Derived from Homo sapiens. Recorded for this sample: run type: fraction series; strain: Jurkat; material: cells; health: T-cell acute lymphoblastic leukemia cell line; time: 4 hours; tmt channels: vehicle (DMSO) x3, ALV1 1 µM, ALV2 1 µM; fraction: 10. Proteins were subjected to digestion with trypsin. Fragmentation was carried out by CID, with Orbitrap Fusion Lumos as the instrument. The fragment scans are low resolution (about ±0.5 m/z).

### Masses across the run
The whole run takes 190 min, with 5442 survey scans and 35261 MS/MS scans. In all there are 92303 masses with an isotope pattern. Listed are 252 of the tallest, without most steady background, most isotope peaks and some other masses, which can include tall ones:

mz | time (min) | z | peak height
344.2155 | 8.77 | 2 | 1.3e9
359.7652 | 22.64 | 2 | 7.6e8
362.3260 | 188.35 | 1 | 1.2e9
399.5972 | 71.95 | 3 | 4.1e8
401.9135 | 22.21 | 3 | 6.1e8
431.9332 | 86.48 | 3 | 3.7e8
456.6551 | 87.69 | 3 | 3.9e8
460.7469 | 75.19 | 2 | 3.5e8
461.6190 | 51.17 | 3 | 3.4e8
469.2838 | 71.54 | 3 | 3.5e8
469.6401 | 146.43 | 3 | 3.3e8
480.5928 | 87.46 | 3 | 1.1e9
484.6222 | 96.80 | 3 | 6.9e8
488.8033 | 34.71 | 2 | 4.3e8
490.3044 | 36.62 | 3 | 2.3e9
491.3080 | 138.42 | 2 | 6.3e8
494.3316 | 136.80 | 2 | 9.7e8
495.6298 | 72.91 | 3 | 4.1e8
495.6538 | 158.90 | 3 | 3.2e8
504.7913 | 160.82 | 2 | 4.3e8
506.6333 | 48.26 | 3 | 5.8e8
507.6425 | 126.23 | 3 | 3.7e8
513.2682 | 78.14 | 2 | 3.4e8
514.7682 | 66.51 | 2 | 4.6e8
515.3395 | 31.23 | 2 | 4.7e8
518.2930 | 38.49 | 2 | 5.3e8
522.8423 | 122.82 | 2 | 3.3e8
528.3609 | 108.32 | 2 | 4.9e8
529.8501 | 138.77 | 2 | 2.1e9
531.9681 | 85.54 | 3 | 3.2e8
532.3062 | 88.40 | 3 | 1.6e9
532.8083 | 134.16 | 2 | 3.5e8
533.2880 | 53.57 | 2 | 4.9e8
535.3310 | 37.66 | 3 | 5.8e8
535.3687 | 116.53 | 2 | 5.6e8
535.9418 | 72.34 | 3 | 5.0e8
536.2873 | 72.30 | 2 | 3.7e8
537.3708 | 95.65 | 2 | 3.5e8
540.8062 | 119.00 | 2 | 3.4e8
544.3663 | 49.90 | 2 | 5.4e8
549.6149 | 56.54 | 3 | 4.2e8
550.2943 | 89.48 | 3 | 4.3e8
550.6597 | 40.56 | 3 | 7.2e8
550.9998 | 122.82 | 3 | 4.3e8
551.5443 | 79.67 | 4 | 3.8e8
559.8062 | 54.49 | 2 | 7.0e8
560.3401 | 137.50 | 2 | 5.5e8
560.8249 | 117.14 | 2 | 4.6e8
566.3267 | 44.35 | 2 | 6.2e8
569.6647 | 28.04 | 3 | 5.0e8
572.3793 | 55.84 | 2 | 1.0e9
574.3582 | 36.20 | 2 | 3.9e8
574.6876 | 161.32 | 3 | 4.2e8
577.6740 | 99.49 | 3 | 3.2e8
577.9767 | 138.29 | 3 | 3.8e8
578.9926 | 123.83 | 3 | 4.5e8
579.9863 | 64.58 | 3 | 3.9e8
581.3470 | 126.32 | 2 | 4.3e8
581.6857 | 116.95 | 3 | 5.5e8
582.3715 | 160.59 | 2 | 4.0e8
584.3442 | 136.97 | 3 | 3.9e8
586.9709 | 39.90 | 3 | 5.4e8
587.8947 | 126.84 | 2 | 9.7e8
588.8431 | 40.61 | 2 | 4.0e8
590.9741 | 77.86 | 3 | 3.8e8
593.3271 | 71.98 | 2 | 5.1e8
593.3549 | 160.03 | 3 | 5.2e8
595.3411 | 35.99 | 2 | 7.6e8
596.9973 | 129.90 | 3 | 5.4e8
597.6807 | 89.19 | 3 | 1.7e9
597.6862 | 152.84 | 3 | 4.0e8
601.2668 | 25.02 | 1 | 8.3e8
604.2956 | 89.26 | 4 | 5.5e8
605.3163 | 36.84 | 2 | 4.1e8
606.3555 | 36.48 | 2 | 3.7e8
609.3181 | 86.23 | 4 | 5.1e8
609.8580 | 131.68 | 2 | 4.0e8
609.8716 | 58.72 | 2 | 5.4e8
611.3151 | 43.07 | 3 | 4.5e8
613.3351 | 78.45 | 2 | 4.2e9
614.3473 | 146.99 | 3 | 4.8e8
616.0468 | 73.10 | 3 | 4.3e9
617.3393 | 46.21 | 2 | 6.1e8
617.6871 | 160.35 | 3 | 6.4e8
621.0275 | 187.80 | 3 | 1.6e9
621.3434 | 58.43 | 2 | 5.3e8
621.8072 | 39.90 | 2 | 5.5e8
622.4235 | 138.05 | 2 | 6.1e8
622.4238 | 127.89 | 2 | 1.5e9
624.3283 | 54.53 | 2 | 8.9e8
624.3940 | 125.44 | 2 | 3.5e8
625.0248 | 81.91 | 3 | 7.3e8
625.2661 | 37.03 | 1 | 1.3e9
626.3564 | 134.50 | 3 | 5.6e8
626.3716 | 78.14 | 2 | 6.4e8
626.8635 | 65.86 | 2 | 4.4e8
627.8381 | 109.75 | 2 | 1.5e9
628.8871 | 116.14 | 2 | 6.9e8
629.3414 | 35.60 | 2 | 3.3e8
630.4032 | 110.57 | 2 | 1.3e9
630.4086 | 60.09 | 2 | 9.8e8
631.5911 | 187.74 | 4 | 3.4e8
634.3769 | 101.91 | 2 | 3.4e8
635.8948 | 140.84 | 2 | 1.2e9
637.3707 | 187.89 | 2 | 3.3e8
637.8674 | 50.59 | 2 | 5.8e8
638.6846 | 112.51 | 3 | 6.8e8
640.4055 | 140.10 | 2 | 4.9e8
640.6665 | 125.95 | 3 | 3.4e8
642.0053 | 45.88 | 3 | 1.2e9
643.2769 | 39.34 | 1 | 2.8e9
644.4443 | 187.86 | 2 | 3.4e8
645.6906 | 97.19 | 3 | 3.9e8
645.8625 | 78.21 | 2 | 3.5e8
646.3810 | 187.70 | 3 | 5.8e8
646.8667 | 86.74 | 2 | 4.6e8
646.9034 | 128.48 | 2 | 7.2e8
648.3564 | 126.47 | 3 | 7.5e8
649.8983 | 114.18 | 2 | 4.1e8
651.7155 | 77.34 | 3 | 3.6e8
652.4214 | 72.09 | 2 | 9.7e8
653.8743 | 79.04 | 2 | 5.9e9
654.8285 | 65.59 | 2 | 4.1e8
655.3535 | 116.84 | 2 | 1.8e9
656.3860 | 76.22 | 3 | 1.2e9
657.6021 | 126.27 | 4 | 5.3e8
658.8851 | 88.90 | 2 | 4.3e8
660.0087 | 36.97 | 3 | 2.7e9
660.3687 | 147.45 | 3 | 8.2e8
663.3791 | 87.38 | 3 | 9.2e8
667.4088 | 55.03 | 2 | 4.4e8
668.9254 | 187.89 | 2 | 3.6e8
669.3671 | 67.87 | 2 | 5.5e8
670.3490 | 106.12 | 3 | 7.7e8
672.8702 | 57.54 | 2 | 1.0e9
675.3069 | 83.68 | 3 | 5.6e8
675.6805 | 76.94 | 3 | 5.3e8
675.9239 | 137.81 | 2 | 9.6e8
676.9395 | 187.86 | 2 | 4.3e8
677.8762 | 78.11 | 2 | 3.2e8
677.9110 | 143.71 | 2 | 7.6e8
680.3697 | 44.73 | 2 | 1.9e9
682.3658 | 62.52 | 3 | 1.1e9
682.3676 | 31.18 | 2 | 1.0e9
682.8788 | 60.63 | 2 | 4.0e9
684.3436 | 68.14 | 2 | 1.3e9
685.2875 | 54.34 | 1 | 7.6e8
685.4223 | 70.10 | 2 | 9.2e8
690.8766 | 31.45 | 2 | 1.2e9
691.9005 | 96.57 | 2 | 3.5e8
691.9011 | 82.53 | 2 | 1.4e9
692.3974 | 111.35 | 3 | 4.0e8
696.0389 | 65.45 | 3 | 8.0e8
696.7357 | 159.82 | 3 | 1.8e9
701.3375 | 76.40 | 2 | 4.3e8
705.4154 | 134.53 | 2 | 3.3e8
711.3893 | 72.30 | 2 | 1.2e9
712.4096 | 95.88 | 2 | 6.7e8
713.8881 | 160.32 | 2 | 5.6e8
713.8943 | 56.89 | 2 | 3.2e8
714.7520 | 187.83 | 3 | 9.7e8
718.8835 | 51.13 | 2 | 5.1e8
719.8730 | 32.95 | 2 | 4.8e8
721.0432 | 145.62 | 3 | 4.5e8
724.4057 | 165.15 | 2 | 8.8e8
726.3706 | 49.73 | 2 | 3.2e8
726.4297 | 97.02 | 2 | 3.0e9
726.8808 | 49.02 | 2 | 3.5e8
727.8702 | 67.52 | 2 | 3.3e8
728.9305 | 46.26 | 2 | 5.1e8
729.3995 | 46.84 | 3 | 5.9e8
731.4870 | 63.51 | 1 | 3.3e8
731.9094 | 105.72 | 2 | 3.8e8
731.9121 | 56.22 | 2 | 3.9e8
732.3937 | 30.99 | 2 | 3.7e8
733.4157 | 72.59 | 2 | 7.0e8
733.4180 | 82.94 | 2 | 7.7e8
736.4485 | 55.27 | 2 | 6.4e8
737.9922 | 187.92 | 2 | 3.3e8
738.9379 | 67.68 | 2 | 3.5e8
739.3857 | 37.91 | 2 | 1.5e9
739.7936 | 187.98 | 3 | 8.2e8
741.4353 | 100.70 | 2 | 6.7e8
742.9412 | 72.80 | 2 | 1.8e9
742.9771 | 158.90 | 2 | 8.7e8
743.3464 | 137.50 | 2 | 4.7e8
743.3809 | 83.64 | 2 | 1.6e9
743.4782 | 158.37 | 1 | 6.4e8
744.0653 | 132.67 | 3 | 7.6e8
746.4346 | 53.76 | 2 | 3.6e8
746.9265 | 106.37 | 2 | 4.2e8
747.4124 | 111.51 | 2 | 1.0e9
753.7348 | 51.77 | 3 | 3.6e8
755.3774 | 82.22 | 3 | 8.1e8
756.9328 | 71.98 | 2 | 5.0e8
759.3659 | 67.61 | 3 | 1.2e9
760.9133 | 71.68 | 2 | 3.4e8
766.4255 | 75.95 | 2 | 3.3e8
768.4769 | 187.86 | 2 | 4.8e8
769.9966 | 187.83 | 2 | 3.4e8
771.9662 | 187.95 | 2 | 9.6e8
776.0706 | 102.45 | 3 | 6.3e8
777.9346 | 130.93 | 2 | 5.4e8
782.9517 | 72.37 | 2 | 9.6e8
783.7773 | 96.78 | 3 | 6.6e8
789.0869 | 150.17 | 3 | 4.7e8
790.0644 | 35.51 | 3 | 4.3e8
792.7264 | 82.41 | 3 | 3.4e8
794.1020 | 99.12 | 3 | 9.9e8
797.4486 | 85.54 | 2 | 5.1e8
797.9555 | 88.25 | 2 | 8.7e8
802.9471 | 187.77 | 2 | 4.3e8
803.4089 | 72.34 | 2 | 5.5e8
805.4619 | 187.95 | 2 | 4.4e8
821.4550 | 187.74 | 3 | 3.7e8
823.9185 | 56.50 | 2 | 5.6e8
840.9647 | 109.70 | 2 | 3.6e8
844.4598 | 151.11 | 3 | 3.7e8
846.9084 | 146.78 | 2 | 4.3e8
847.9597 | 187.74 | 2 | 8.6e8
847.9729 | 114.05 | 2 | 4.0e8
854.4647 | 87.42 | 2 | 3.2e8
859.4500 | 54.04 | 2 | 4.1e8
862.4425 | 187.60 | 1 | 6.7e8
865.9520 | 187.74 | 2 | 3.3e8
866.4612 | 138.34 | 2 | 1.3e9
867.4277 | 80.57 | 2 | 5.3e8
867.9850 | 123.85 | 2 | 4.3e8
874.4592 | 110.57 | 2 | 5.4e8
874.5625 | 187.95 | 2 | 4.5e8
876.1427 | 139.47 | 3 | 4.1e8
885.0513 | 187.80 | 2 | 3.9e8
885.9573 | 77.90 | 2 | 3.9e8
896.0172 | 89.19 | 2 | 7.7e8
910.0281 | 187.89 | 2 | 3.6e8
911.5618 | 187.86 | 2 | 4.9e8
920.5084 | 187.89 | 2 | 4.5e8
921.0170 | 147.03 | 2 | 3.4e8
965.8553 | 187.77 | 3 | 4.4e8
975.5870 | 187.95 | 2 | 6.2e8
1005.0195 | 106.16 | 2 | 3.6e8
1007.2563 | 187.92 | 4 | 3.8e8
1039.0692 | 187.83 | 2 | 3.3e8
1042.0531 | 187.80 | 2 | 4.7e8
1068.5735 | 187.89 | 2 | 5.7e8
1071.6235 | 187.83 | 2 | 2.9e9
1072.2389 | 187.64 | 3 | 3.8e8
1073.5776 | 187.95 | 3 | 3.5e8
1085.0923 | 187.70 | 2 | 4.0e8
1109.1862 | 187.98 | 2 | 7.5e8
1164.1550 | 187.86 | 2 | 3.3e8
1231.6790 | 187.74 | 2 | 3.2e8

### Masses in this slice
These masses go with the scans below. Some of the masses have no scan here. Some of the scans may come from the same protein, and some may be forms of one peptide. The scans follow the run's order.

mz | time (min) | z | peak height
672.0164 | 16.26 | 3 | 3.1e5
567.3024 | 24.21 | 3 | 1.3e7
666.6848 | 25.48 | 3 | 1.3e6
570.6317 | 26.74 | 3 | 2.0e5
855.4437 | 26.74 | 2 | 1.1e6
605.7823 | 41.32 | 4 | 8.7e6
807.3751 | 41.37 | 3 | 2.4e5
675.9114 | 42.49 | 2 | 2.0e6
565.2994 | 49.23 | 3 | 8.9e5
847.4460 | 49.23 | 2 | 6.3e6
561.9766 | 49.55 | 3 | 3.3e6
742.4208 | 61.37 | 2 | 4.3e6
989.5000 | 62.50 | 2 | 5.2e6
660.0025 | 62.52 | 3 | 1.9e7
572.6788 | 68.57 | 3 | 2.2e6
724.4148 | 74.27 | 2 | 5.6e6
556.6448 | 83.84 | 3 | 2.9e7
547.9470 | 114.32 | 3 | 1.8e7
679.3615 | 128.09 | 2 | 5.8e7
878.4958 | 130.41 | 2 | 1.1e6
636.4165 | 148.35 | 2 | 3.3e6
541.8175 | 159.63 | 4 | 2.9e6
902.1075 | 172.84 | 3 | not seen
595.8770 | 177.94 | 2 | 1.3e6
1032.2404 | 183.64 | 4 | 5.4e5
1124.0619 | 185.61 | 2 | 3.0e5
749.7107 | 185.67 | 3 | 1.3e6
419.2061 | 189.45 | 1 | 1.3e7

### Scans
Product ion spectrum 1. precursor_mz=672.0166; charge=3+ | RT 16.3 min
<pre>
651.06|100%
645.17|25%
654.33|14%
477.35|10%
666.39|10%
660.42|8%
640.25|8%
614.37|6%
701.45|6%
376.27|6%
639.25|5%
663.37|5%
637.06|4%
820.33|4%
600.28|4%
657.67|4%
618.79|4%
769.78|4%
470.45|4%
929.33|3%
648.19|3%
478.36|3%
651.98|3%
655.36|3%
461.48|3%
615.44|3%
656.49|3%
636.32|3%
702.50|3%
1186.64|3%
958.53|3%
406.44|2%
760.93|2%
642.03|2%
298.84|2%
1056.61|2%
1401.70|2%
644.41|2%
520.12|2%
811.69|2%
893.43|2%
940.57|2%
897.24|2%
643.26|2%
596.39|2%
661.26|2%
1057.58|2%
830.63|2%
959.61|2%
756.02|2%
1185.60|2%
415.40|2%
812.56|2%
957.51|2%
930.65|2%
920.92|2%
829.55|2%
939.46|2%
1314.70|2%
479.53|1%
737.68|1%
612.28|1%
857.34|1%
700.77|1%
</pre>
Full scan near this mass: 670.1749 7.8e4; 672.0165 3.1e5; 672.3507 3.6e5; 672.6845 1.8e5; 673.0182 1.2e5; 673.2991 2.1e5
Marked peaks:
376.27 → y1 +K[+229.1629]
477.35 → y2 +T
614.37 → y3 +H
701.45 → y4 +S
958.53 → y6 +EQ
1056.61 → b7
1185.60 → b8 +E
651.06 → b3-NH3
640.25 → a3
666.39 → parent-H2O+++
478.36 → y2 isotope
615.44 → y3 isotope
651.98 → b3-NH3 isotope
702.50 → y4 isotope
959.61 → y6 isotope
Interpretation: [+229.1629]-YM[+15.9949]QSTTVEQSHTK[+229.1629]
Estimated confidence: 0.99
From: Semaphorin-4D (SEMA4D, Q92854)

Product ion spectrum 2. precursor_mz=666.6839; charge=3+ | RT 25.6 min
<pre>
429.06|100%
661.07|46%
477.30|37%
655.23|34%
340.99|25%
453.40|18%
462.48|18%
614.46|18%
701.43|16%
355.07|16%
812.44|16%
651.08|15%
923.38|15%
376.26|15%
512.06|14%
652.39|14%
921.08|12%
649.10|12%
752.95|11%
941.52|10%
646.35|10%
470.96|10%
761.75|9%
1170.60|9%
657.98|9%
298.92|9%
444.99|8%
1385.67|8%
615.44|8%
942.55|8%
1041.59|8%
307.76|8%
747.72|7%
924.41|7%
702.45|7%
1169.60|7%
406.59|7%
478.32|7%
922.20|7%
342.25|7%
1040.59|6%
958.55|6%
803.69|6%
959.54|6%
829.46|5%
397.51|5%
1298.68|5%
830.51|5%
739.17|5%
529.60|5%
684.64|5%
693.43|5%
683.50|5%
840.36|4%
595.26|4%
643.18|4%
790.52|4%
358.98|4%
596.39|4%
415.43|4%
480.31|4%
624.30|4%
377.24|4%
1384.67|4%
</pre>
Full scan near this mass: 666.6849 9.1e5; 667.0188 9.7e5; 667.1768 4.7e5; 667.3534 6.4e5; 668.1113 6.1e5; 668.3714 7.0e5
Compared with scan 1, this peptide measures about 16.00 Da lighter. The peaks in common include scan 1's y1, y2, y3, y4 and y6. Moved by the same mass: scan 1's b7 to 1040.59, b8 to 1169.60.
Marked peaks:
376.26 → y1 +K[+229.1629]
477.30 → y2 +T
614.46 → y3 +H
307.76 → y3++
701.43 → y4 +S
829.46 → y5 +Q
415.43 → y5++
958.55 → y6 +E
652.39 → b3 +[+229.1629]-YMQ
840.36 → b5 +ST
941.52 → b6 +T
1040.59 → b7 +V
1169.60 → b8 +E
1384.67 → b10 +QS
761.75 → b11++ +H
683.50 → y4-H2O
462.48 → b6-H2O++
512.06 → b7-H2O++
624.30 → a3
470.96 → y6-H2O++ or b6++
661.07 → parent-H2O+++
377.24 → y1 isotope
478.32 → y2 isotope
615.44 → y3 isotope
702.45 → y4 isotope
Interpretation: [+229.1629]-YMQSTTVEQSHTK[+229.1629]
Estimated confidence: 0.99
From: Semaphorin-4D (SEMA4D, Q92854)

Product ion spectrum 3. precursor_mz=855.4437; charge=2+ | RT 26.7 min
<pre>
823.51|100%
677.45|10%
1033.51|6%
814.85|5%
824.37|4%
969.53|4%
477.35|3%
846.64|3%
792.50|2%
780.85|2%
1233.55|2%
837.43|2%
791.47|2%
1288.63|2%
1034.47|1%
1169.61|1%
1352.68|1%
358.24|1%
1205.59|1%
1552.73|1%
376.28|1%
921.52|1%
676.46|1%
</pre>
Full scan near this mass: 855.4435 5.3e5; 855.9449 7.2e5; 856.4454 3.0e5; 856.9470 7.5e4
Marked peaks:
376.28 → y1 +K[+229.1629]
677.45 → y4 +AET
792.50 → y5 +D
921.52 → y6 +E
1352.68 → y10
1033.51 → b7
1233.55 → b9 +AE
846.64 → parent-H2O++
1034.47 → b7 isotope
Interpretation: [+229.1629]-QM[+15.9949]GNLEDAETK[+229.1629]
Estimated confidence: 0.99
From: Protein ELYS (AHCTF1, Q8WYP5)

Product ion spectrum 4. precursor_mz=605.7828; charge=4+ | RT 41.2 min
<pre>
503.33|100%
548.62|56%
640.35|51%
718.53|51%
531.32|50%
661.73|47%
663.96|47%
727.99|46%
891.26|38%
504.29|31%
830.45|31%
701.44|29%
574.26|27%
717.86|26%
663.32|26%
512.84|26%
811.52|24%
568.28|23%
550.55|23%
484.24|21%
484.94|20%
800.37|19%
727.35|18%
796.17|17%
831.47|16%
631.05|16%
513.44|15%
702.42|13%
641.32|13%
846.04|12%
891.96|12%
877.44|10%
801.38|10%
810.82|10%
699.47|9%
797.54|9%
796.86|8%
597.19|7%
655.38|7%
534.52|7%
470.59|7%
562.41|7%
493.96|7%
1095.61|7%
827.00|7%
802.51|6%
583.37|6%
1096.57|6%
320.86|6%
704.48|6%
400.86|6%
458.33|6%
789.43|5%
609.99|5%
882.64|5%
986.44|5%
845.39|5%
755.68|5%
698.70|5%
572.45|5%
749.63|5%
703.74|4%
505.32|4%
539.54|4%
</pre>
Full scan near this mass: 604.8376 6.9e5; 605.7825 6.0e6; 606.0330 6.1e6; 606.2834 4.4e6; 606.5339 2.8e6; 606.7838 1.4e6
Marked peaks:
503.33 → y4
640.35 → y5 +H
320.86 → y5++
800.37 → y6 +C[+57.0215]
400.86 → y6++
986.44 → y7 +W
550.55 → y8++ +L
663.32 → y10++ +PE
727.35 → y12++ +GA
796.17 → y13++ +H
531.32 → y13+++
574.26 → y14+++ +E
458.33 → b2 +[+229.1629]-VE
572.45 → b3 +N
701.44 → b4 +E
830.45 → b5 +E
484.24 → b6++ +H
512.84 → b7++ +G
1095.61 → b8 +A
548.62 → b8++
661.73 → b10++ +PE
717.86 → b11++ +L
810.82 → b12++ +W
891.26 → b13++ +C[+57.0215]
504.29 → y4 isotope
641.32 → y5 isotope
702.42 → b4 isotope
801.38 → y6 isotope
831.47 → b5 isotope
Interpretation: [+229.1629]-VENEEHGAPELWC[+57.0215]HPAC[+57.0215]R
Estimated confidence: 0.99
From: F-box only protein 42 (FBXO42, Q6P3S6)

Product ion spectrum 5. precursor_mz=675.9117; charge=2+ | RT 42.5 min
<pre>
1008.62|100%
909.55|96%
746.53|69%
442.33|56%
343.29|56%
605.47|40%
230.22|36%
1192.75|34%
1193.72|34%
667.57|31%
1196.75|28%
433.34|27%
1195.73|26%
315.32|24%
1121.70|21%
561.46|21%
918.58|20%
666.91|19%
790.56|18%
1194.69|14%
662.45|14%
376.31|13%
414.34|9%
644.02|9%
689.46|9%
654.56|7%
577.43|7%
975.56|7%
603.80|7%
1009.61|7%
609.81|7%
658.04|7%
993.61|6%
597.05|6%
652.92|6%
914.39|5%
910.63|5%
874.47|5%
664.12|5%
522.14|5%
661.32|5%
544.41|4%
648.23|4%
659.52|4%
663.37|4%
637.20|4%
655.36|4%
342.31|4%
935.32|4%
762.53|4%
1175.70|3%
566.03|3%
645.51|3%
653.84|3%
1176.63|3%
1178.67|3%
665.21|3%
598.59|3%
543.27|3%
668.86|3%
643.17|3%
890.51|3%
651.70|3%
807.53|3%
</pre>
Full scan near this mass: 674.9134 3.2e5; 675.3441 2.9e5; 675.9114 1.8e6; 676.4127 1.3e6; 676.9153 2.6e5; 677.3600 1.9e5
Marked peaks:
376.31 → y1 +K[+229.1629]
433.34 → y2 +G
561.46 → y3 +Q
689.46 → y4 +Q
746.53 → y5 +G
909.55 → y6 +Y
1008.62 → y7 +V
343.29 → b1 +[+229.1629]-I
442.33 → b2 +V
605.47 → b3 +Y
662.45 → b4 +G
790.56 → b5 +Q
918.58 → b6 +Q
975.56 → b7 +G
544.41 → y3-NH3
315.32 → a1
414.34 → a2
577.43 → a3
762.53 → a5
666.91 → parent-H2O++
663.37 → b4 isotope
910.63 → y6 isotope
1009.61 → y7 isotope
Interpretation: [+229.1629]-IVYGQQGK[+229.1629]
Estimated confidence: 0.99
From: BRCA2-interacting transcriptional repressor EMSY (EMSY, Q7Z589)

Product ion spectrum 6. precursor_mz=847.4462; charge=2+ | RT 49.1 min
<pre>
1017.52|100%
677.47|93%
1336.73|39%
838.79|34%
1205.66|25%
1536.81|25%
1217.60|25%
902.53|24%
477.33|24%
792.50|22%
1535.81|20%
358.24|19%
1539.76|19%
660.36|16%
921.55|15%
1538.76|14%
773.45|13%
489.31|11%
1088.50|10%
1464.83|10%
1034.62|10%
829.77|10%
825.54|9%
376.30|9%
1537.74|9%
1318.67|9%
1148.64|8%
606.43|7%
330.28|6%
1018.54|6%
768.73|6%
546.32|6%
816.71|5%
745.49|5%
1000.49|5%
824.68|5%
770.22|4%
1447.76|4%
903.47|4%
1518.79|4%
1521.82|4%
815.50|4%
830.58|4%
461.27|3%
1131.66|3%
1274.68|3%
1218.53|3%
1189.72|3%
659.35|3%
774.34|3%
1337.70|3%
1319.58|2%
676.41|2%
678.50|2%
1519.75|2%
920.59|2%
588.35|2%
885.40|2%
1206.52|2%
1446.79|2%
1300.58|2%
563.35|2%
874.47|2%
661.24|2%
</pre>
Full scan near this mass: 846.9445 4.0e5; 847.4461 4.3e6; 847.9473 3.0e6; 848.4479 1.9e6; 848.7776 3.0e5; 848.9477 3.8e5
Relative to scan 3, the neutral mass is about 16.00 Da lighter. Recurring here: scan 3's y1, y4, y5 and y6. Shifted by that mass: scan 3's b7 to 1017.52, b9 to 1217.60, y10 to 1336.73.
Marked peaks:
376.30 → y1 +K[+229.1629]
477.33 → y2 +T
606.43 → y3 +E
677.47 → y4 +A
792.50 → y5 +D
921.55 → y6 +E
1034.62 → y7 +L
1148.64 → y8 +N
1205.66 → y9 +G
1336.73 → y10 +M
358.24 → b1 +[+229.1629]-Q
489.31 → b2 +M
546.32 → b3 +G
660.36 → b4 +N
773.45 → b5 +L
902.53 → b6 +E
1017.52 → b7 +D
1088.50 → b8 +A
1217.60 → b9 +E
1318.67 → b10 +T
588.35 → y3-H2O
659.35 → y4-H2O
1131.66 → y8-NH3
885.40 → b6-NH3
1000.49 → b7-NH3
1300.58 → b10-H2O
330.28 → a1
745.49 → a5
874.47 → a6
838.79 → parent-H2O++
661.24 → b4 isotope
678.50 → y4 isotope
774.34 → b5 isotope
1018.54 → b7 isotope
1206.52 → y9 isotope
1218.53 → b9 isotope
1337.70 → y10 isotope
Interpretation: [+229.1629]-QMGNLEDAETK[+229.1629]
Estimated confidence: 0.99
From: Protein ELYS (AHCTF1, Q8WYP5)

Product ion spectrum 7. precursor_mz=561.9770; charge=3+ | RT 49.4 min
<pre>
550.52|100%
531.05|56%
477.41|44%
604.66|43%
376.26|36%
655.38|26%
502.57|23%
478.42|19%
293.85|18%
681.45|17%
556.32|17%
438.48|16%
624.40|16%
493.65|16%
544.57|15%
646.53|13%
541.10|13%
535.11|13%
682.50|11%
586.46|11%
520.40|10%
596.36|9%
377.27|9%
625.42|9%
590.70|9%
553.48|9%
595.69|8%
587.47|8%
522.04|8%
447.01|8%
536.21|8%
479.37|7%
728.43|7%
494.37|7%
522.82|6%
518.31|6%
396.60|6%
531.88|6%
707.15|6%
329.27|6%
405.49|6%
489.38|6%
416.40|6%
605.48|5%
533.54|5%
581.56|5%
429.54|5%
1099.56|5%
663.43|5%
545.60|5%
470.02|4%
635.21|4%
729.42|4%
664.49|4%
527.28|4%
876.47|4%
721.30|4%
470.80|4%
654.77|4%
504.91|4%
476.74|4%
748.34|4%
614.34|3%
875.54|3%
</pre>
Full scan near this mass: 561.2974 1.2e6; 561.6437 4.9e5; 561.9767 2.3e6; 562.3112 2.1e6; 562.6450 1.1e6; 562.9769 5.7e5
Marked peaks:
376.26 → y1 +K[+229.1629]
477.41 → y2 +T
624.40 → y3 +F
681.45 → y4 +G
405.49 → y5++ +Q
586.46 → y8++ +TNM[+15.9949]
329.27 → b1 +[+229.1629]-V
416.40 → b2 +S
614.34 → b4 +PT
728.43 → b5 +N
875.54 → b6 +M[+15.9949]
438.48 → b6++
502.57 → b7++ +Q
531.05 → b8++ +G
604.66 → b9++ +F
663.43 → y4-H2O
596.36 → b4-H2O
556.32 → parent-H2O+++
377.27 → y1 isotope
478.42 → y2 isotope
625.42 → y3 isotope
729.42 → b5 isotope
Interpretation: [+229.1629]-VSPTNM[+15.9949]QGFTK[+229.1629]
Estimated confidence: 0.99
From: Histone deacetylase 3 (HDAC3, O15379)

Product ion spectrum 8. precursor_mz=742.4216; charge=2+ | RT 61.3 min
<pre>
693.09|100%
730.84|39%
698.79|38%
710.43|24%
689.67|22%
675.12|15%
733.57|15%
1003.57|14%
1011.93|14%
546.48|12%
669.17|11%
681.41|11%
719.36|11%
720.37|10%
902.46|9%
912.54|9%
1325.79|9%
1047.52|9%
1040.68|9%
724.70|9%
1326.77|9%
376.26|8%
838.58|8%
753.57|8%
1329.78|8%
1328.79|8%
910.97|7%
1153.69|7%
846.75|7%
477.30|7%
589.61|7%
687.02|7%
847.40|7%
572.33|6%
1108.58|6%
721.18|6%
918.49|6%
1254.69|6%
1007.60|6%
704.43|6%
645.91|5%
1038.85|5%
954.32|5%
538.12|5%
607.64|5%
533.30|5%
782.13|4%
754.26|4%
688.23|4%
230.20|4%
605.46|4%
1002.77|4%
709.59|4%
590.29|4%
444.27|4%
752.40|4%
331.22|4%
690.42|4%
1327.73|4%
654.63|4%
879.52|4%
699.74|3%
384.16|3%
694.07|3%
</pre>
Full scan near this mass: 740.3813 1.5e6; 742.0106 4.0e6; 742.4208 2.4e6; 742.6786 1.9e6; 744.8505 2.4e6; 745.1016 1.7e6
Marked peaks:
376.26 → y1 +K[+229.1629]
477.30 → y2 +T
605.46 → y3 +Q
752.40 → y4 +F
912.54 → y5 +C[+57.0215]
1040.68 → y6 +Q
1153.69 → y7 +L
331.22 → b1 +[+229.1629]-T
444.27 → b2 +L
572.33 → b3 +Q
879.52 → b5 +C[+57.0215]F
1007.60 → b6 +Q
1108.58 → b7 +T
704.43 → a4
733.57 → parent-H2O++
Interpretation: [+229.1629]-TLQC[+57.0215]FQTK[+229.1629]
Estimated confidence: 0.90
From: BRCA2-interacting transcriptional repressor EMSY (EMSY, Q7Z589)

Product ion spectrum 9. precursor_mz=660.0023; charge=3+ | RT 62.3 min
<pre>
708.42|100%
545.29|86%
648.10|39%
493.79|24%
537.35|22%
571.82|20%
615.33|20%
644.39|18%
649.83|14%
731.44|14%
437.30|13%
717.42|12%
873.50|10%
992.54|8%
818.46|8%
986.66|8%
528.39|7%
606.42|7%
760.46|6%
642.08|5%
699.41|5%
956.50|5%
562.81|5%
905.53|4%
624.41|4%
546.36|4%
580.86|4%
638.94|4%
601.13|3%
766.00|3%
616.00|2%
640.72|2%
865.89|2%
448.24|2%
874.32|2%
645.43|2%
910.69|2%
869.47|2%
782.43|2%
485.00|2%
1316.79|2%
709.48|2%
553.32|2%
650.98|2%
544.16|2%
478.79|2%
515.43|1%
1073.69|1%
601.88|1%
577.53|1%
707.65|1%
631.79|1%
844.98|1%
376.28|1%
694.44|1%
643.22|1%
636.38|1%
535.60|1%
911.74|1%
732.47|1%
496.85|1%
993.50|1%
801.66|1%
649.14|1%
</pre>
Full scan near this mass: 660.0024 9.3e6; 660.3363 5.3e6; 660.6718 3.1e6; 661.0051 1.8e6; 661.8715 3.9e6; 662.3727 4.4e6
Marked peaks:
448.24 → y4
545.29 → y5 +P
644.39 → y6 +V
731.44 → y7 +S
818.46 → y8 +S
905.53 → y9 +S
992.54 → y10 +S
760.46 → b5
873.50 → b6 +L
437.30 → b6++
986.66 → b7 +L
493.79 → b7++
537.35 → b8++ +S
580.86 → b9++ +S
624.41 → b10++ +S
717.42 → b12++ +SV
766.00 → b13++ +P
571.82 → b9-H2O++
615.33 → b10-H2O++
708.42 → b12-H2O++
546.36 → y5 isotope
645.43 → y6 isotope
732.47 → y7 isotope
874.32 → b6 isotope
993.50 → y10 isotope
Interpretation: [+229.1629]-ASEENLLSSSSVPSADR
Estimated confidence: 0.99
From: Eukaryotic translation initiation factor 4E transporter (EIF4ENIF1, Q9NRA8)

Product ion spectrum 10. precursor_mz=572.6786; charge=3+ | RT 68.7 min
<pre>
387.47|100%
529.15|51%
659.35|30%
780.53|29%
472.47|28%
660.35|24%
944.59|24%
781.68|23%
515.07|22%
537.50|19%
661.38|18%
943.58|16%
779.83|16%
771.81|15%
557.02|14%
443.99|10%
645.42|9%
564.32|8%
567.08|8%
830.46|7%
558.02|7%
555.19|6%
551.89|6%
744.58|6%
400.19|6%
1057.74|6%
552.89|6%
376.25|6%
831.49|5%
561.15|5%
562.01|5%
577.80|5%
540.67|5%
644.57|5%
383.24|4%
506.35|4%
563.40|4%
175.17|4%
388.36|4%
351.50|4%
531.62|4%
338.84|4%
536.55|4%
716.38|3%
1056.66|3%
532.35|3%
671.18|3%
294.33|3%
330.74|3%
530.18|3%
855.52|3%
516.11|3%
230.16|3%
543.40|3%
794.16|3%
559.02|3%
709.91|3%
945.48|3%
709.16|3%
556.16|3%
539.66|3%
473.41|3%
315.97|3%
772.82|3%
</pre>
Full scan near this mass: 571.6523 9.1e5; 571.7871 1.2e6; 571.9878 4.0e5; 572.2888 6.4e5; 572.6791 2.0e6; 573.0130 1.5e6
Marked peaks:
175.17 → y1 +R
400.19 → y3 +PQ
563.40 → y4 +Y
330.74 → y5++ +P
830.46 → y7 +GL
443.99 → b4++
1056.66 → b6 +GL
529.15 → b6++
659.35 → b8++ +PY
771.81 → b10++ +PQ
383.24 → y3-NH3
387.47 → y6++ or b3++
472.47 → y8++ or b5++
943.58 → y8 or b5
Interpretation: [+229.1629]-K[+229.1629]ADIGLPYPQR
Estimated confidence: 0.99
From: ZZ-type zinc finger-containing protein 3 (ZZZ3, Q8IYH5)

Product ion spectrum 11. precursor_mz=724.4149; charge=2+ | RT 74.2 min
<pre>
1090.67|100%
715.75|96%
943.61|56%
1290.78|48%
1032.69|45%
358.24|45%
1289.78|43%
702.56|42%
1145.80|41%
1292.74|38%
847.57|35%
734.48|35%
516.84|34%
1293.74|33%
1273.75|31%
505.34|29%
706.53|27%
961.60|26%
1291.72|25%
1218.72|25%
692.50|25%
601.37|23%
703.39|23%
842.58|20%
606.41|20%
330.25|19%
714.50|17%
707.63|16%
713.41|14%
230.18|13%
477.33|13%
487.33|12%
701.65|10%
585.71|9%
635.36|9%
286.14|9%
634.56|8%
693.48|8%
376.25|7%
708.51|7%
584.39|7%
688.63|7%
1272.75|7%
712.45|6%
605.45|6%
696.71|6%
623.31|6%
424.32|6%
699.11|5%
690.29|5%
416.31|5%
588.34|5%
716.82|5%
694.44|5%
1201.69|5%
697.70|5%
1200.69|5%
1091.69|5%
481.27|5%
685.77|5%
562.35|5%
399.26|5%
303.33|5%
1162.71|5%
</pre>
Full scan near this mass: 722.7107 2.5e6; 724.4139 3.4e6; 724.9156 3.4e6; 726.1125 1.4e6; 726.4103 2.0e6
Marked peaks:
303.33 → y2 +QR
416.31 → y3 +L
601.37 → y5 +NA
714.50 → y6 +L
842.58 → y7 +Q
943.61 → y8 +T
1090.67 → y9 +F
358.24 → b1 +[+229.1629]-Q
505.34 → b2 +F
606.41 → b3 +T
734.48 → b4 +Q
847.57 → b5 +L
961.60 → b6 +N
1032.69 → b7 +A
1145.80 → b8 +L
1273.75 → b9 +Q
286.14 → y2-NH3
399.26 → y3-NH3
584.39 → y5-NH3
588.34 → b3-H2O
330.25 → a1
477.33 → a2
706.53 → a4
487.33 → y4 or b2-H2O
715.75 → parent-H2O++
1091.69 → y9 isotope
Interpretation: [+229.1629]-QFTQLNALQR
Estimated confidence: 0.99
From: GDNF-inducible zinc finger protein 1 (GZF1, Q9H116)

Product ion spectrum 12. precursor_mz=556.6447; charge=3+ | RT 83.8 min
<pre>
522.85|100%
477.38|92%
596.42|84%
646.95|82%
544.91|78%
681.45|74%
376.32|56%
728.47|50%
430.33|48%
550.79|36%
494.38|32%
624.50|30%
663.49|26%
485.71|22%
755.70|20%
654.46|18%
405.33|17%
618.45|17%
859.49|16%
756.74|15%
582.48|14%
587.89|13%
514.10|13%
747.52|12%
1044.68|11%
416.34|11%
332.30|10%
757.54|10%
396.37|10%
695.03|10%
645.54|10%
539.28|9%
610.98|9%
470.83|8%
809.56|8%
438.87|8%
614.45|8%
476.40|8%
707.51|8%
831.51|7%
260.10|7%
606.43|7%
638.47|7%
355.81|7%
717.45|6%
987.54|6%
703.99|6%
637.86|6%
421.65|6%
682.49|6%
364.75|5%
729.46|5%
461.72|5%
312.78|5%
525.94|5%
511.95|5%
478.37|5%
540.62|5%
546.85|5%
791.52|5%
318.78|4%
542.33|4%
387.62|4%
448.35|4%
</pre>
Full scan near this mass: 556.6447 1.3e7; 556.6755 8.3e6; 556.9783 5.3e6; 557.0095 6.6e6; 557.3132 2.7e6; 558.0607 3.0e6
Against scan 7, this peptide measures about 16.00 Da lighter. Recurring here: that scan's b2, b4, b5, y1, y2, y3, y4 and y5++. Shifted by that mass, divided by the ion's charge: scan 7's b6 to 859.49, b6++ to 430.33, b7++ to 494.38, b8++ to 522.85.
Marked peaks:
376.32 → y1 +K[+229.1629]
477.38 → y2 +T
624.50 → y3 +F
312.78 → y3++
681.45 → y4 +G
809.56 → y5 +Q
405.33 → y5++
470.83 → y6++ +M
416.34 → b2 +[+229.1629]-VS
614.45 → b4 +PT
728.47 → b5 +N
364.75 → b5++
859.49 → b6 +M
430.33 → b6++
987.54 → b7 +Q
494.38 → b7++
1044.68 → b8 +G
522.85 → b8++
646.95 → b10++ +FT
606.43 → y3-H2O
663.49 → y4-H2O
791.52 → y5-H2O
396.37 → y5-H2O++
355.81 → b5-H2O++
637.86 → b10-H2O++
596.42 → b9++ or b4-H2O
550.79 → parent-H2O+++
478.37 → y2 isotope
682.49 → y4 isotope
729.46 → b5 isotope
Interpretation: [+229.1629]-VSPTNMQGFTK[+229.1629]
Estimated confidence: 0.99
From: Histone deacetylase 3 (HDAC3, O15379)

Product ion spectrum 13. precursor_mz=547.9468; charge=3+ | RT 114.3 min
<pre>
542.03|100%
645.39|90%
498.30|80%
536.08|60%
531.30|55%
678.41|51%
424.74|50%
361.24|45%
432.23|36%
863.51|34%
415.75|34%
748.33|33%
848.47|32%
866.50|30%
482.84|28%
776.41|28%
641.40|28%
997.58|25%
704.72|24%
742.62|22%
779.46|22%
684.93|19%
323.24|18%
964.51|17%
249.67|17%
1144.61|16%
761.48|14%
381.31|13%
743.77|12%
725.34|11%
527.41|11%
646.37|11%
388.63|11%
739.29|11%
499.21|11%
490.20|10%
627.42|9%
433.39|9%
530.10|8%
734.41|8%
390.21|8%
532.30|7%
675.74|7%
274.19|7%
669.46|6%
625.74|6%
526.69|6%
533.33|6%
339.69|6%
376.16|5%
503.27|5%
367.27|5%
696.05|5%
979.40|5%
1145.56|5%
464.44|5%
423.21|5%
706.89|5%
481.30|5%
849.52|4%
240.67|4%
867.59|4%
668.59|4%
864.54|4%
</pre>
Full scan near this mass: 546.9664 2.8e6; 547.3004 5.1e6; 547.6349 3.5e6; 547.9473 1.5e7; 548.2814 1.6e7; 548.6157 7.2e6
Marked peaks:
274.19 → y2 +VR
361.24 → y3 +S
498.30 → y4 +H
249.67 → y4++
645.39 → y5 +F
323.24 → y5++
776.41 → y6 +M
388.63 → y6++
863.51 → y7 +S
964.51 → y8 +T
482.84 → y8++
531.30 → b3 +[+229.1629]-DSV
678.41 → b4 +F
779.46 → b5 +T
866.50 → b6 +S
997.58 → b7 +M
1144.61 → b8 +F
641.40 → b9++ +H
684.93 → b10++ +S
734.41 → b11++ +V
481.30 → y4-NH3
627.42 → y5-H2O
423.21 → y7-H2O++
761.48 → b5-H2O
848.47 → b6-H2O
424.74 → b6-H2O++
725.34 → b11-H2O++
503.27 → a3
432.23 → b2 or y7++
542.03 → parent-H2O+++
499.21 → y4 isotope
532.30 → b3 isotope
646.37 → y5 isotope
849.52 → b6-H2O isotope
864.54 → y7 isotope
867.59 → b6 isotope
1145.56 → b8 isotope
Interpretation: [+229.1629]-DSVFTSMFHSVR
Estimated confidence: 0.99
From: Unhealthy ribosome biogenesis protein 2 homolog (URB2, Q14146)

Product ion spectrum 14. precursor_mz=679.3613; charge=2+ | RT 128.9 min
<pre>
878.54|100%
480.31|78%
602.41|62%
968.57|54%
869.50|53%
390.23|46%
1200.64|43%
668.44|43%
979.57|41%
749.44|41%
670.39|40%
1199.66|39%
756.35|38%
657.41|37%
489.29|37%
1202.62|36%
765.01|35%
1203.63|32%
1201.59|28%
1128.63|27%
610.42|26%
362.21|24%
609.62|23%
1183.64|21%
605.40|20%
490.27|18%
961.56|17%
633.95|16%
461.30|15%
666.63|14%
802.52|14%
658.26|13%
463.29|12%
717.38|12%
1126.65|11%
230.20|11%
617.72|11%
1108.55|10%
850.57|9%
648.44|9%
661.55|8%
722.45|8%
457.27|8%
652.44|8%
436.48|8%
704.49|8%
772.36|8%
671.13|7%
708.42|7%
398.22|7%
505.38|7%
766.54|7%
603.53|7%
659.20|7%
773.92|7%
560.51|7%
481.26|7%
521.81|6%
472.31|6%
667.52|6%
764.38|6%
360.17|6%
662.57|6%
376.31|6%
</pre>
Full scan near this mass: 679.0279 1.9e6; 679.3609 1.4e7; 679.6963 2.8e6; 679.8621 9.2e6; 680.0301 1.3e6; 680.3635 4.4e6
Marked peaks:
480.31 → y4
756.35 → y6 +FE
869.50 → y7 +L
968.57 → y8 +V
390.23 → b1 +[+229.1629]-C[+57.0215]
489.29 → b2 +V
602.41 → b3 +L
749.44 → b4 +F
878.54 → b5 +E
979.57 → b6 +T
1126.65 → b7 +F
1183.64 → b8 +G
463.29 → y4-NH3
472.31 → b2-NH3
961.56 → b6-H2O
1108.55 → b7-H2O
461.30 → a2
362.21 → a1 or y3-NH3
670.39 → parent-H2O++
481.26 → y4 isotope
603.53 → b3 isotope
Interpretation: [+229.1629]-C[+57.0215]VLFETFGR
Estimated confidence: 0.99
From: tRNA-dihydrouridine(47) synthase [NAD(P)(+)]-like (DUS3L, Q96G46)

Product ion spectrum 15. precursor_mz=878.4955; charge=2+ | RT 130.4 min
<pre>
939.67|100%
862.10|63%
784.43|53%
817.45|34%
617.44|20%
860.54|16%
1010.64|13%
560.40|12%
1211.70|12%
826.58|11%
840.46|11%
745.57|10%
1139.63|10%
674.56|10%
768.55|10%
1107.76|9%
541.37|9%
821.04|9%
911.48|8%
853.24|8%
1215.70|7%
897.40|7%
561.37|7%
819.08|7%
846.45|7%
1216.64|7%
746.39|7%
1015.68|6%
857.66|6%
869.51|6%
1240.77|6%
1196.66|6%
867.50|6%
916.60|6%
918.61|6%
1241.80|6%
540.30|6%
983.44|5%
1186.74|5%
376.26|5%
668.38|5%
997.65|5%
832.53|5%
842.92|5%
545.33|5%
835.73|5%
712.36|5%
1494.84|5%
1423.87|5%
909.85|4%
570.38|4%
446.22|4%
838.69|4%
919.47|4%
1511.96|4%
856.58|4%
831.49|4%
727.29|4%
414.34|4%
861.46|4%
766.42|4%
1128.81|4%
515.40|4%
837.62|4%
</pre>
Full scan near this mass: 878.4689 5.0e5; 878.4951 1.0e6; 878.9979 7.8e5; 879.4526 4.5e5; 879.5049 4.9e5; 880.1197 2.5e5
Marked peaks: none made
Interpretation: none found

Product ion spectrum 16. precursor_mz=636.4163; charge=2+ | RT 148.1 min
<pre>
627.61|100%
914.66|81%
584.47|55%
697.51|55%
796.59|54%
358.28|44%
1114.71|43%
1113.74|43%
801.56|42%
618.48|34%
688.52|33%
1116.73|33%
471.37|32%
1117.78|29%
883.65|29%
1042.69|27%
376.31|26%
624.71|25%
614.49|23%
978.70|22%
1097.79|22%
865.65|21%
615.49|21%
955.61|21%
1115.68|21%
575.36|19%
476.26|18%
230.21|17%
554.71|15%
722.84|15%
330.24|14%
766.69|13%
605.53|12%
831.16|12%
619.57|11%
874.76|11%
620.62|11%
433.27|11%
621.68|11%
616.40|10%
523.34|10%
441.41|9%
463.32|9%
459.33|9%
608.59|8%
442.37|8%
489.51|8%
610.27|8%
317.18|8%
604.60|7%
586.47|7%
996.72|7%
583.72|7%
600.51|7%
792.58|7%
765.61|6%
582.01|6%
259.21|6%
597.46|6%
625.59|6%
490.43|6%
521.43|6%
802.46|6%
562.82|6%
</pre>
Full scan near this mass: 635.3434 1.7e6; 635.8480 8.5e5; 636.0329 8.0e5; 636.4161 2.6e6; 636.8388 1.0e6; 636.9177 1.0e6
Marked peaks:
476.26 → y4
575.36 → y5 +V
688.52 → y6 +L
801.56 → y7 +L
914.66 → y8 +L
358.28 → b1 +[+229.1629]-Q
471.37 → b2 +L
584.47 → b3 +L
697.51 → b4 +L
796.59 → b5 +V
883.65 → b6 +S
996.72 → b7 +L
1097.79 → b8 +T
259.21 → y2-NH3
459.33 → y4-NH3
865.65 → b6-H2O
978.70 → b7-H2O
330.24 → a1
627.61 → parent-H2O++
802.46 → y7 isotope
Interpretation: [+229.1629]-QLLLVSLTR
Estimated confidence: 0.99
From: Unhealthy ribosome biogenesis protein 2 homolog (URB2, Q14146)

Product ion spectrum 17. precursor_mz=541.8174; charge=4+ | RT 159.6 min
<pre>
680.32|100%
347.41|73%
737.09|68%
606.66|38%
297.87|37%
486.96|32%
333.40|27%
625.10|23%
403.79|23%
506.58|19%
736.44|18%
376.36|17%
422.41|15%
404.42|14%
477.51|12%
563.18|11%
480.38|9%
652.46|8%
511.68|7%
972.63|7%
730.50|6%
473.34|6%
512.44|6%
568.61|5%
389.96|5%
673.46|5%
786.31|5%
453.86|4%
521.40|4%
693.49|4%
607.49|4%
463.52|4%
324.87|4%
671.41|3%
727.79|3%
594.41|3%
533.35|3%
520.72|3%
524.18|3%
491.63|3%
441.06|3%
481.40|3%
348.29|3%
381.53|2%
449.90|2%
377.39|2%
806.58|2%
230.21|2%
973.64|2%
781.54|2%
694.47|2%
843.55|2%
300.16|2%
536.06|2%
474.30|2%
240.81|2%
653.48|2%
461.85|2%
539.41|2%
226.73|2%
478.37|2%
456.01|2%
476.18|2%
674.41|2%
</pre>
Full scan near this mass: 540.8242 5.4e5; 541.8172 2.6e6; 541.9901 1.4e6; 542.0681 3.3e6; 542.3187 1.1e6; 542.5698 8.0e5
Marked peaks:
376.36 → y1 +K[+229.1629]
473.34 → y2 +P
506.58 → y6++
563.18 → y7++ +I
606.66 → y8++ +S
680.32 → y9++ +F
736.44 → y10++ +L
480.38 → b2 +[+229.1629]-LH
594.41 → b3 +N
297.87 → b3++
693.49 → b4 +V
347.41 → b4++
806.58 → b5 +L
403.79 → b5++
477.51 → b6++ +F
625.10 → b9-H2O++
377.39 → y1 isotope
474.30 → y2 isotope
481.40 → b2 isotope
694.47 → b4 isotope
Interpretation: [+229.1629]-LHNVLFSILQC[+57.0215]HPK[+229.1629]
Estimated confidence: 0.99
From: Unhealthy ribosome biogenesis protein 2 homolog (URB2, Q14146)

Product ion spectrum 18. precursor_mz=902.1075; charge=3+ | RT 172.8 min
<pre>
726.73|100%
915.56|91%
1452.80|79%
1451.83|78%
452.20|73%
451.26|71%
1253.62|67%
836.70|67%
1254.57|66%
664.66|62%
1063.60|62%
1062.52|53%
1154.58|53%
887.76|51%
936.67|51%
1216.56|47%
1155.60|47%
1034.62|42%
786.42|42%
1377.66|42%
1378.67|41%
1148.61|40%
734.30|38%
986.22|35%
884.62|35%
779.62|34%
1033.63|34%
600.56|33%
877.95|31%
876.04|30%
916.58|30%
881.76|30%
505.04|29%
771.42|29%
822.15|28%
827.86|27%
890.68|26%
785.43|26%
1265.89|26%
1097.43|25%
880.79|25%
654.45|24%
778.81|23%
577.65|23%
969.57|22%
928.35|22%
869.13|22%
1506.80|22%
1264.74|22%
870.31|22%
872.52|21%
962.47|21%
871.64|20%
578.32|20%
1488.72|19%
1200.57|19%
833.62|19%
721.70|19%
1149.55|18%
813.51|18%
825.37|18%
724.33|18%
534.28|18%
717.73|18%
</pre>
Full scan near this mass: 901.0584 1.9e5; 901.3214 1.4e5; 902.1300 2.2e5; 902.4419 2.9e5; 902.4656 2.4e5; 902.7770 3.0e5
Marked peaks:
534.28 → y4
734.30 → y6 +SL
962.47 → y8 +EV
1033.63 → y9 +A
1148.61 → y10 +D
1377.66 → y12 +ND
822.15 → y14++ +HQ
786.42 → b5
915.56 → b6 +E
1062.52 → b7 +F
600.56 → b8++ +H
721.70 → b10++ +QN
778.81 → b11++ +D
836.70 → b12++ +D
936.67 → b14++ +AE
986.22 → b15++ +V
1216.56 → b19++
1265.89 → b20++ +V
827.86 → b12-NH3++ or b12-H2O++
916.58 → b6 isotope
1149.55 → y10 isotope
1378.67 → y12 isotope
Interpretation: [+229.1629]-NEVTLEFHQNDDAEVSLMEVR
Estimated confidence: 0.99
From: FACT complex subunit SSRP1 (SSRP1, Q08945)

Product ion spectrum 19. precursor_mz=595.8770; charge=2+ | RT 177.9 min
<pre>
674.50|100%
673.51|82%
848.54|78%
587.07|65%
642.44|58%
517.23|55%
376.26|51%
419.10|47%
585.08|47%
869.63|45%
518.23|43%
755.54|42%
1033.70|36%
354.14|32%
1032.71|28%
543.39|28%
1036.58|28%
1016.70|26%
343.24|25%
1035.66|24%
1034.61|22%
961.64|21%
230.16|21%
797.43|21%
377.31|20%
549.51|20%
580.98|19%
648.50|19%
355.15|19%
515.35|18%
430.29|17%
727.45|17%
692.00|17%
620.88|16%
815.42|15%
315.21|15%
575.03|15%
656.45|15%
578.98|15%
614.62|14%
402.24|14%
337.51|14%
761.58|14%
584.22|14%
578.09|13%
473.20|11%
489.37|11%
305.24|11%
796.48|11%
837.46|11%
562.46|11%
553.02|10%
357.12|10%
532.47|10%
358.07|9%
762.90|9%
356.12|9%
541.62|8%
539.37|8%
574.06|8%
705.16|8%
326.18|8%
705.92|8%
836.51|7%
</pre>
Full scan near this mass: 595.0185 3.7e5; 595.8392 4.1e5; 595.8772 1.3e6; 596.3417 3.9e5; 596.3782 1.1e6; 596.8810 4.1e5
Marked peaks:
648.50 → y5
761.58 → y6 +L
848.54 → y7 +S
343.24 → b1 +[+229.1629]-L
430.29 → b2 +S
543.39 → b3 +L
642.44 → b4 +V
755.54 → b5 +L
869.63 → b6 +N
1016.70 → b7 +F
315.21 → a1
402.24 → a2
515.35 → a3
587.07 → parent-H2O++
Interpretation: [+229.1629]-LSLVLNFR
Estimated confidence: 0.99
From: Unhealthy ribosome biogenesis protein 2 homolog (URB2, Q14146)

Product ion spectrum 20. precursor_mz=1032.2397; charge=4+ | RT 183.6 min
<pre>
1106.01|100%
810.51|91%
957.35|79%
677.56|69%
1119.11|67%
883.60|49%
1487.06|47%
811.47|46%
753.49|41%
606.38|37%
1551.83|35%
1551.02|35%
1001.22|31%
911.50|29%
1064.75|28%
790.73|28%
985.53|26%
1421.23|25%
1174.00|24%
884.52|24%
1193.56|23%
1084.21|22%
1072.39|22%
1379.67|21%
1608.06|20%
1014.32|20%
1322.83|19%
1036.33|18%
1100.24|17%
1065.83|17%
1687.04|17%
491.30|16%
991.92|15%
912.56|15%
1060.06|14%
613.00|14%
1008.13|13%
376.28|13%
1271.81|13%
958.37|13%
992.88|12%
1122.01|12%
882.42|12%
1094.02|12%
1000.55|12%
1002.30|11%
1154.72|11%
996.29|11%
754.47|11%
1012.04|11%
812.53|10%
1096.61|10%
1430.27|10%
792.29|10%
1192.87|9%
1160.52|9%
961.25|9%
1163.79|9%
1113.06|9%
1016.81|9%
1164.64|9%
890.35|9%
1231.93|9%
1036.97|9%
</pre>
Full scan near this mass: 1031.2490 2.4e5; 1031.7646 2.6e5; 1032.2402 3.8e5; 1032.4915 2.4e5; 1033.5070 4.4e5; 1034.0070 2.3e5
Marked peaks:
376.28 → y1 +K[+229.1629]
491.30 → y2 +D
606.38 → y3 +D
753.49 → y4 +F
810.51 → y5 +G
911.50 → y6 +T
1096.61 → b7
957.35 → b13++
1001.22 → b14++ +S
1271.81 → b20++
1379.67 → b22++ +SE
1430.27 → b23++ +T
1487.06 → b24++ +I
1551.02 → b25++ +E
1608.06 → b26++ +L
1687.04 → b28++ +TG
1421.23 → b23-H2O++
754.47 → y4 isotope
811.47 → y5 isotope
912.56 → y6 isotope
Interpretation: [+229.1629]-RN[+0.9840]DSYTEEEPEWFSAGPTSQSETIELTGFDDK[+229.1629] selected as M+1
Estimated confidence: 0.80
Other possibilities: [+229.1629]-RNDSYTEEEPEWFSAGPTSQSETIELTGFDDK[+229.1629] selected as M+2, 0.05
Either deamidation, or the instrument picked a heavier isotope.
From: Eukaryotic translation initiation factor 4E transporter (EIF4ENIF1, Q9NRA8)

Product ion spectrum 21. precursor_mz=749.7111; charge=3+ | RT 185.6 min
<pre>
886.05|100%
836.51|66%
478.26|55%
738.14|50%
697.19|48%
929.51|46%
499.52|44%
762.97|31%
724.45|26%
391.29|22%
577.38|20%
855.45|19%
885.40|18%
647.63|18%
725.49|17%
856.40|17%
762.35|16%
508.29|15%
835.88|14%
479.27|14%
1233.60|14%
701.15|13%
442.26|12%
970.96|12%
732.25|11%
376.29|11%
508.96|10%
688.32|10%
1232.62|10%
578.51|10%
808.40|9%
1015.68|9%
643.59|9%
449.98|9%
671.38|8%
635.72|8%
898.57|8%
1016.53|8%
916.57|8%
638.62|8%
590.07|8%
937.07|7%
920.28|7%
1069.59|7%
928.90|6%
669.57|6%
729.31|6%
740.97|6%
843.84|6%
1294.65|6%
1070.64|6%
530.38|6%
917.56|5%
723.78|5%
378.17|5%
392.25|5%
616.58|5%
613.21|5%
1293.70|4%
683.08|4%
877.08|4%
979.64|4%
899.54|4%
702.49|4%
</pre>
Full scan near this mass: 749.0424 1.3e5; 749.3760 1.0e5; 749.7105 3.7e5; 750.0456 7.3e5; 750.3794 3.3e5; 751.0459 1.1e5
Marked peaks:
391.29 → y3 +TDR
478.26 → y4 +S
577.38 → y5 +V
724.45 → y6 +F
855.45 → y7 +M
1069.59 → y9 +DV
1232.62 → y10 +Y
530.38 → b3 +[+229.1629]-TQA
643.59 → b4 +L
916.57 → b7 +DGT
1015.68 → b8 +V
590.07 → b9++ +Y
1293.70 → b10 +D
647.63 → b10++
697.19 → b11++ +V
762.35 → b12++ +M
835.88 → b13++ +F
885.40 → b14++ +V
979.64 → b16++ +ST
442.26 → b2-NH3
898.57 → b7-H2O
392.25 → y3 isotope
479.27 → y4 isotope
578.51 → y5 isotope
917.56 → b7 isotope
1070.64 → y9 isotope
Interpretation: [+229.1629]-TQALDGTVYDVMFVSTDR
Estimated confidence: 0.99
From: Semaphorin-4D (SEMA4D, Q92854)

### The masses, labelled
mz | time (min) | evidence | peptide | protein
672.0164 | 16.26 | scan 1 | [+229.1629]-YM[+15.9949]QSTTVEQSHTK[+229.1629] | SEMA4D
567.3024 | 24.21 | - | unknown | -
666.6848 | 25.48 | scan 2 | [+229.1629]-YMQSTTVEQSHTK[+229.1629] | SEMA4D
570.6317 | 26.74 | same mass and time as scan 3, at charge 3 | [+229.1629]-QM[+15.9949]GNLEDAETK[+229.1629] | AHCTF1
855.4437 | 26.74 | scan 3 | [+229.1629]-QM[+15.9949]GNLEDAETK[+229.1629] | AHCTF1
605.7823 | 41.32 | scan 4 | [+229.1629]-VENEEHGAPELWC[+57.0215]HPAC[+57.0215]R | FBXO42
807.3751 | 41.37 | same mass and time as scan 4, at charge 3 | [+229.1629]-VENEEHGAPELWC[+57.0215]HPAC[+57.0215]R | FBXO42
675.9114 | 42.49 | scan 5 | [+229.1629]-IVYGQQGK[+229.1629] | EMSY
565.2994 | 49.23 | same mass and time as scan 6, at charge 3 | [+229.1629]-QMGNLEDAETK[+229.1629] | AHCTF1
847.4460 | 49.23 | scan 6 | [+229.1629]-QMGNLEDAETK[+229.1629] | AHCTF1
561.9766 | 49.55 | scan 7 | [+229.1629]-VSPTNM[+15.9949]QGFTK[+229.1629] | HDAC3
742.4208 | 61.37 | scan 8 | [+229.1629]-TLQC[+57.0215]FQTK[+229.1629] | EMSY
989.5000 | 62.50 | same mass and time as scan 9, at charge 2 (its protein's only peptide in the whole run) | [+229.1629]-ASEENLLSSSSVPSADR | EIF4ENIF1 (rests on one peptide)
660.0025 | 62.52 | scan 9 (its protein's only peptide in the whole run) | [+229.1629]-ASEENLLSSSSVPSADR | EIF4ENIF1 (rests on one peptide)
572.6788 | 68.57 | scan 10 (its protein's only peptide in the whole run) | [+229.1629]-K[+229.1629]ADIGLPYPQR | ZZZ3 (rests on one peptide)
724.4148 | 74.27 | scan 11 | [+229.1629]-QFTQLNALQR | GZF1
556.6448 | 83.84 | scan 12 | [+229.1629]-VSPTNMQGFTK[+229.1629] | HDAC3
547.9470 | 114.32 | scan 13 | [+229.1629]-DSVFTSMFHSVR | URB2
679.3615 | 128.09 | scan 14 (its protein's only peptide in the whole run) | [+229.1629]-C[+57.0215]VLFETFGR | DUS3L (rests on one peptide)
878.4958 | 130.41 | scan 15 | unknown | -
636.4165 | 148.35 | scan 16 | [+229.1629]-QLLLVSLTR | URB2
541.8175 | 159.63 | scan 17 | [+229.1629]-LHNVLFSILQC[+57.0215]HPK[+229.1629] | URB2
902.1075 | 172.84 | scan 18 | [+229.1629]-NEVTLEFHQNDDAEVSLMEVR | SSRP1
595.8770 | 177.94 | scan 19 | [+229.1629]-LSLVLNFR | URB2
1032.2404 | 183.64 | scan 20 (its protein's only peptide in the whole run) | [+229.1629]-RN[+0.9840]DSYTEEEPEWFSAGPTSQSETIELTGFDDK[+229.1629] selected as M+1 (uncertain) | EIF4ENIF1 (rests on one peptide)
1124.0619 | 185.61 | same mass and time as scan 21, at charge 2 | [+229.1629]-TQALDGTVYDVMFVSTDR | SEMA4D
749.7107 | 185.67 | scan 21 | [+229.1629]-TQALDGTVYDVMFVSTDR | SEMA4D
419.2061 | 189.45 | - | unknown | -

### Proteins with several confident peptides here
- Scans 1, 2 and 21: 2 peptides of Semaphorin-4D (SEMA4D, Q92854). These scans cover residues 342-354 and 428-445 of its 862 residues.
- Scans 5 and 8: 2 peptides of BRCA2-interacting transcriptional repressor EMSY (EMSY, Q7Z589). These scans cover residues 656-663 and 968-975 of its 1322 residues.
- Scans 9 and 20: 2 peptides of Eukaryotic translation initiation factor 4E transporter (EIF4ENIF1, Q9NRA8). These scans cover residues 210-241 and 733-749 of its 985 residues.
- Scans 13, 16, 17 and 19: 4 peptides of Unhealthy ribosome biogenesis protein 2 homolog (URB2, Q14146). These scans cover residues 1017-1024, 1054-1062, 1196-1207 and 1370-1383 of its 1524 residues.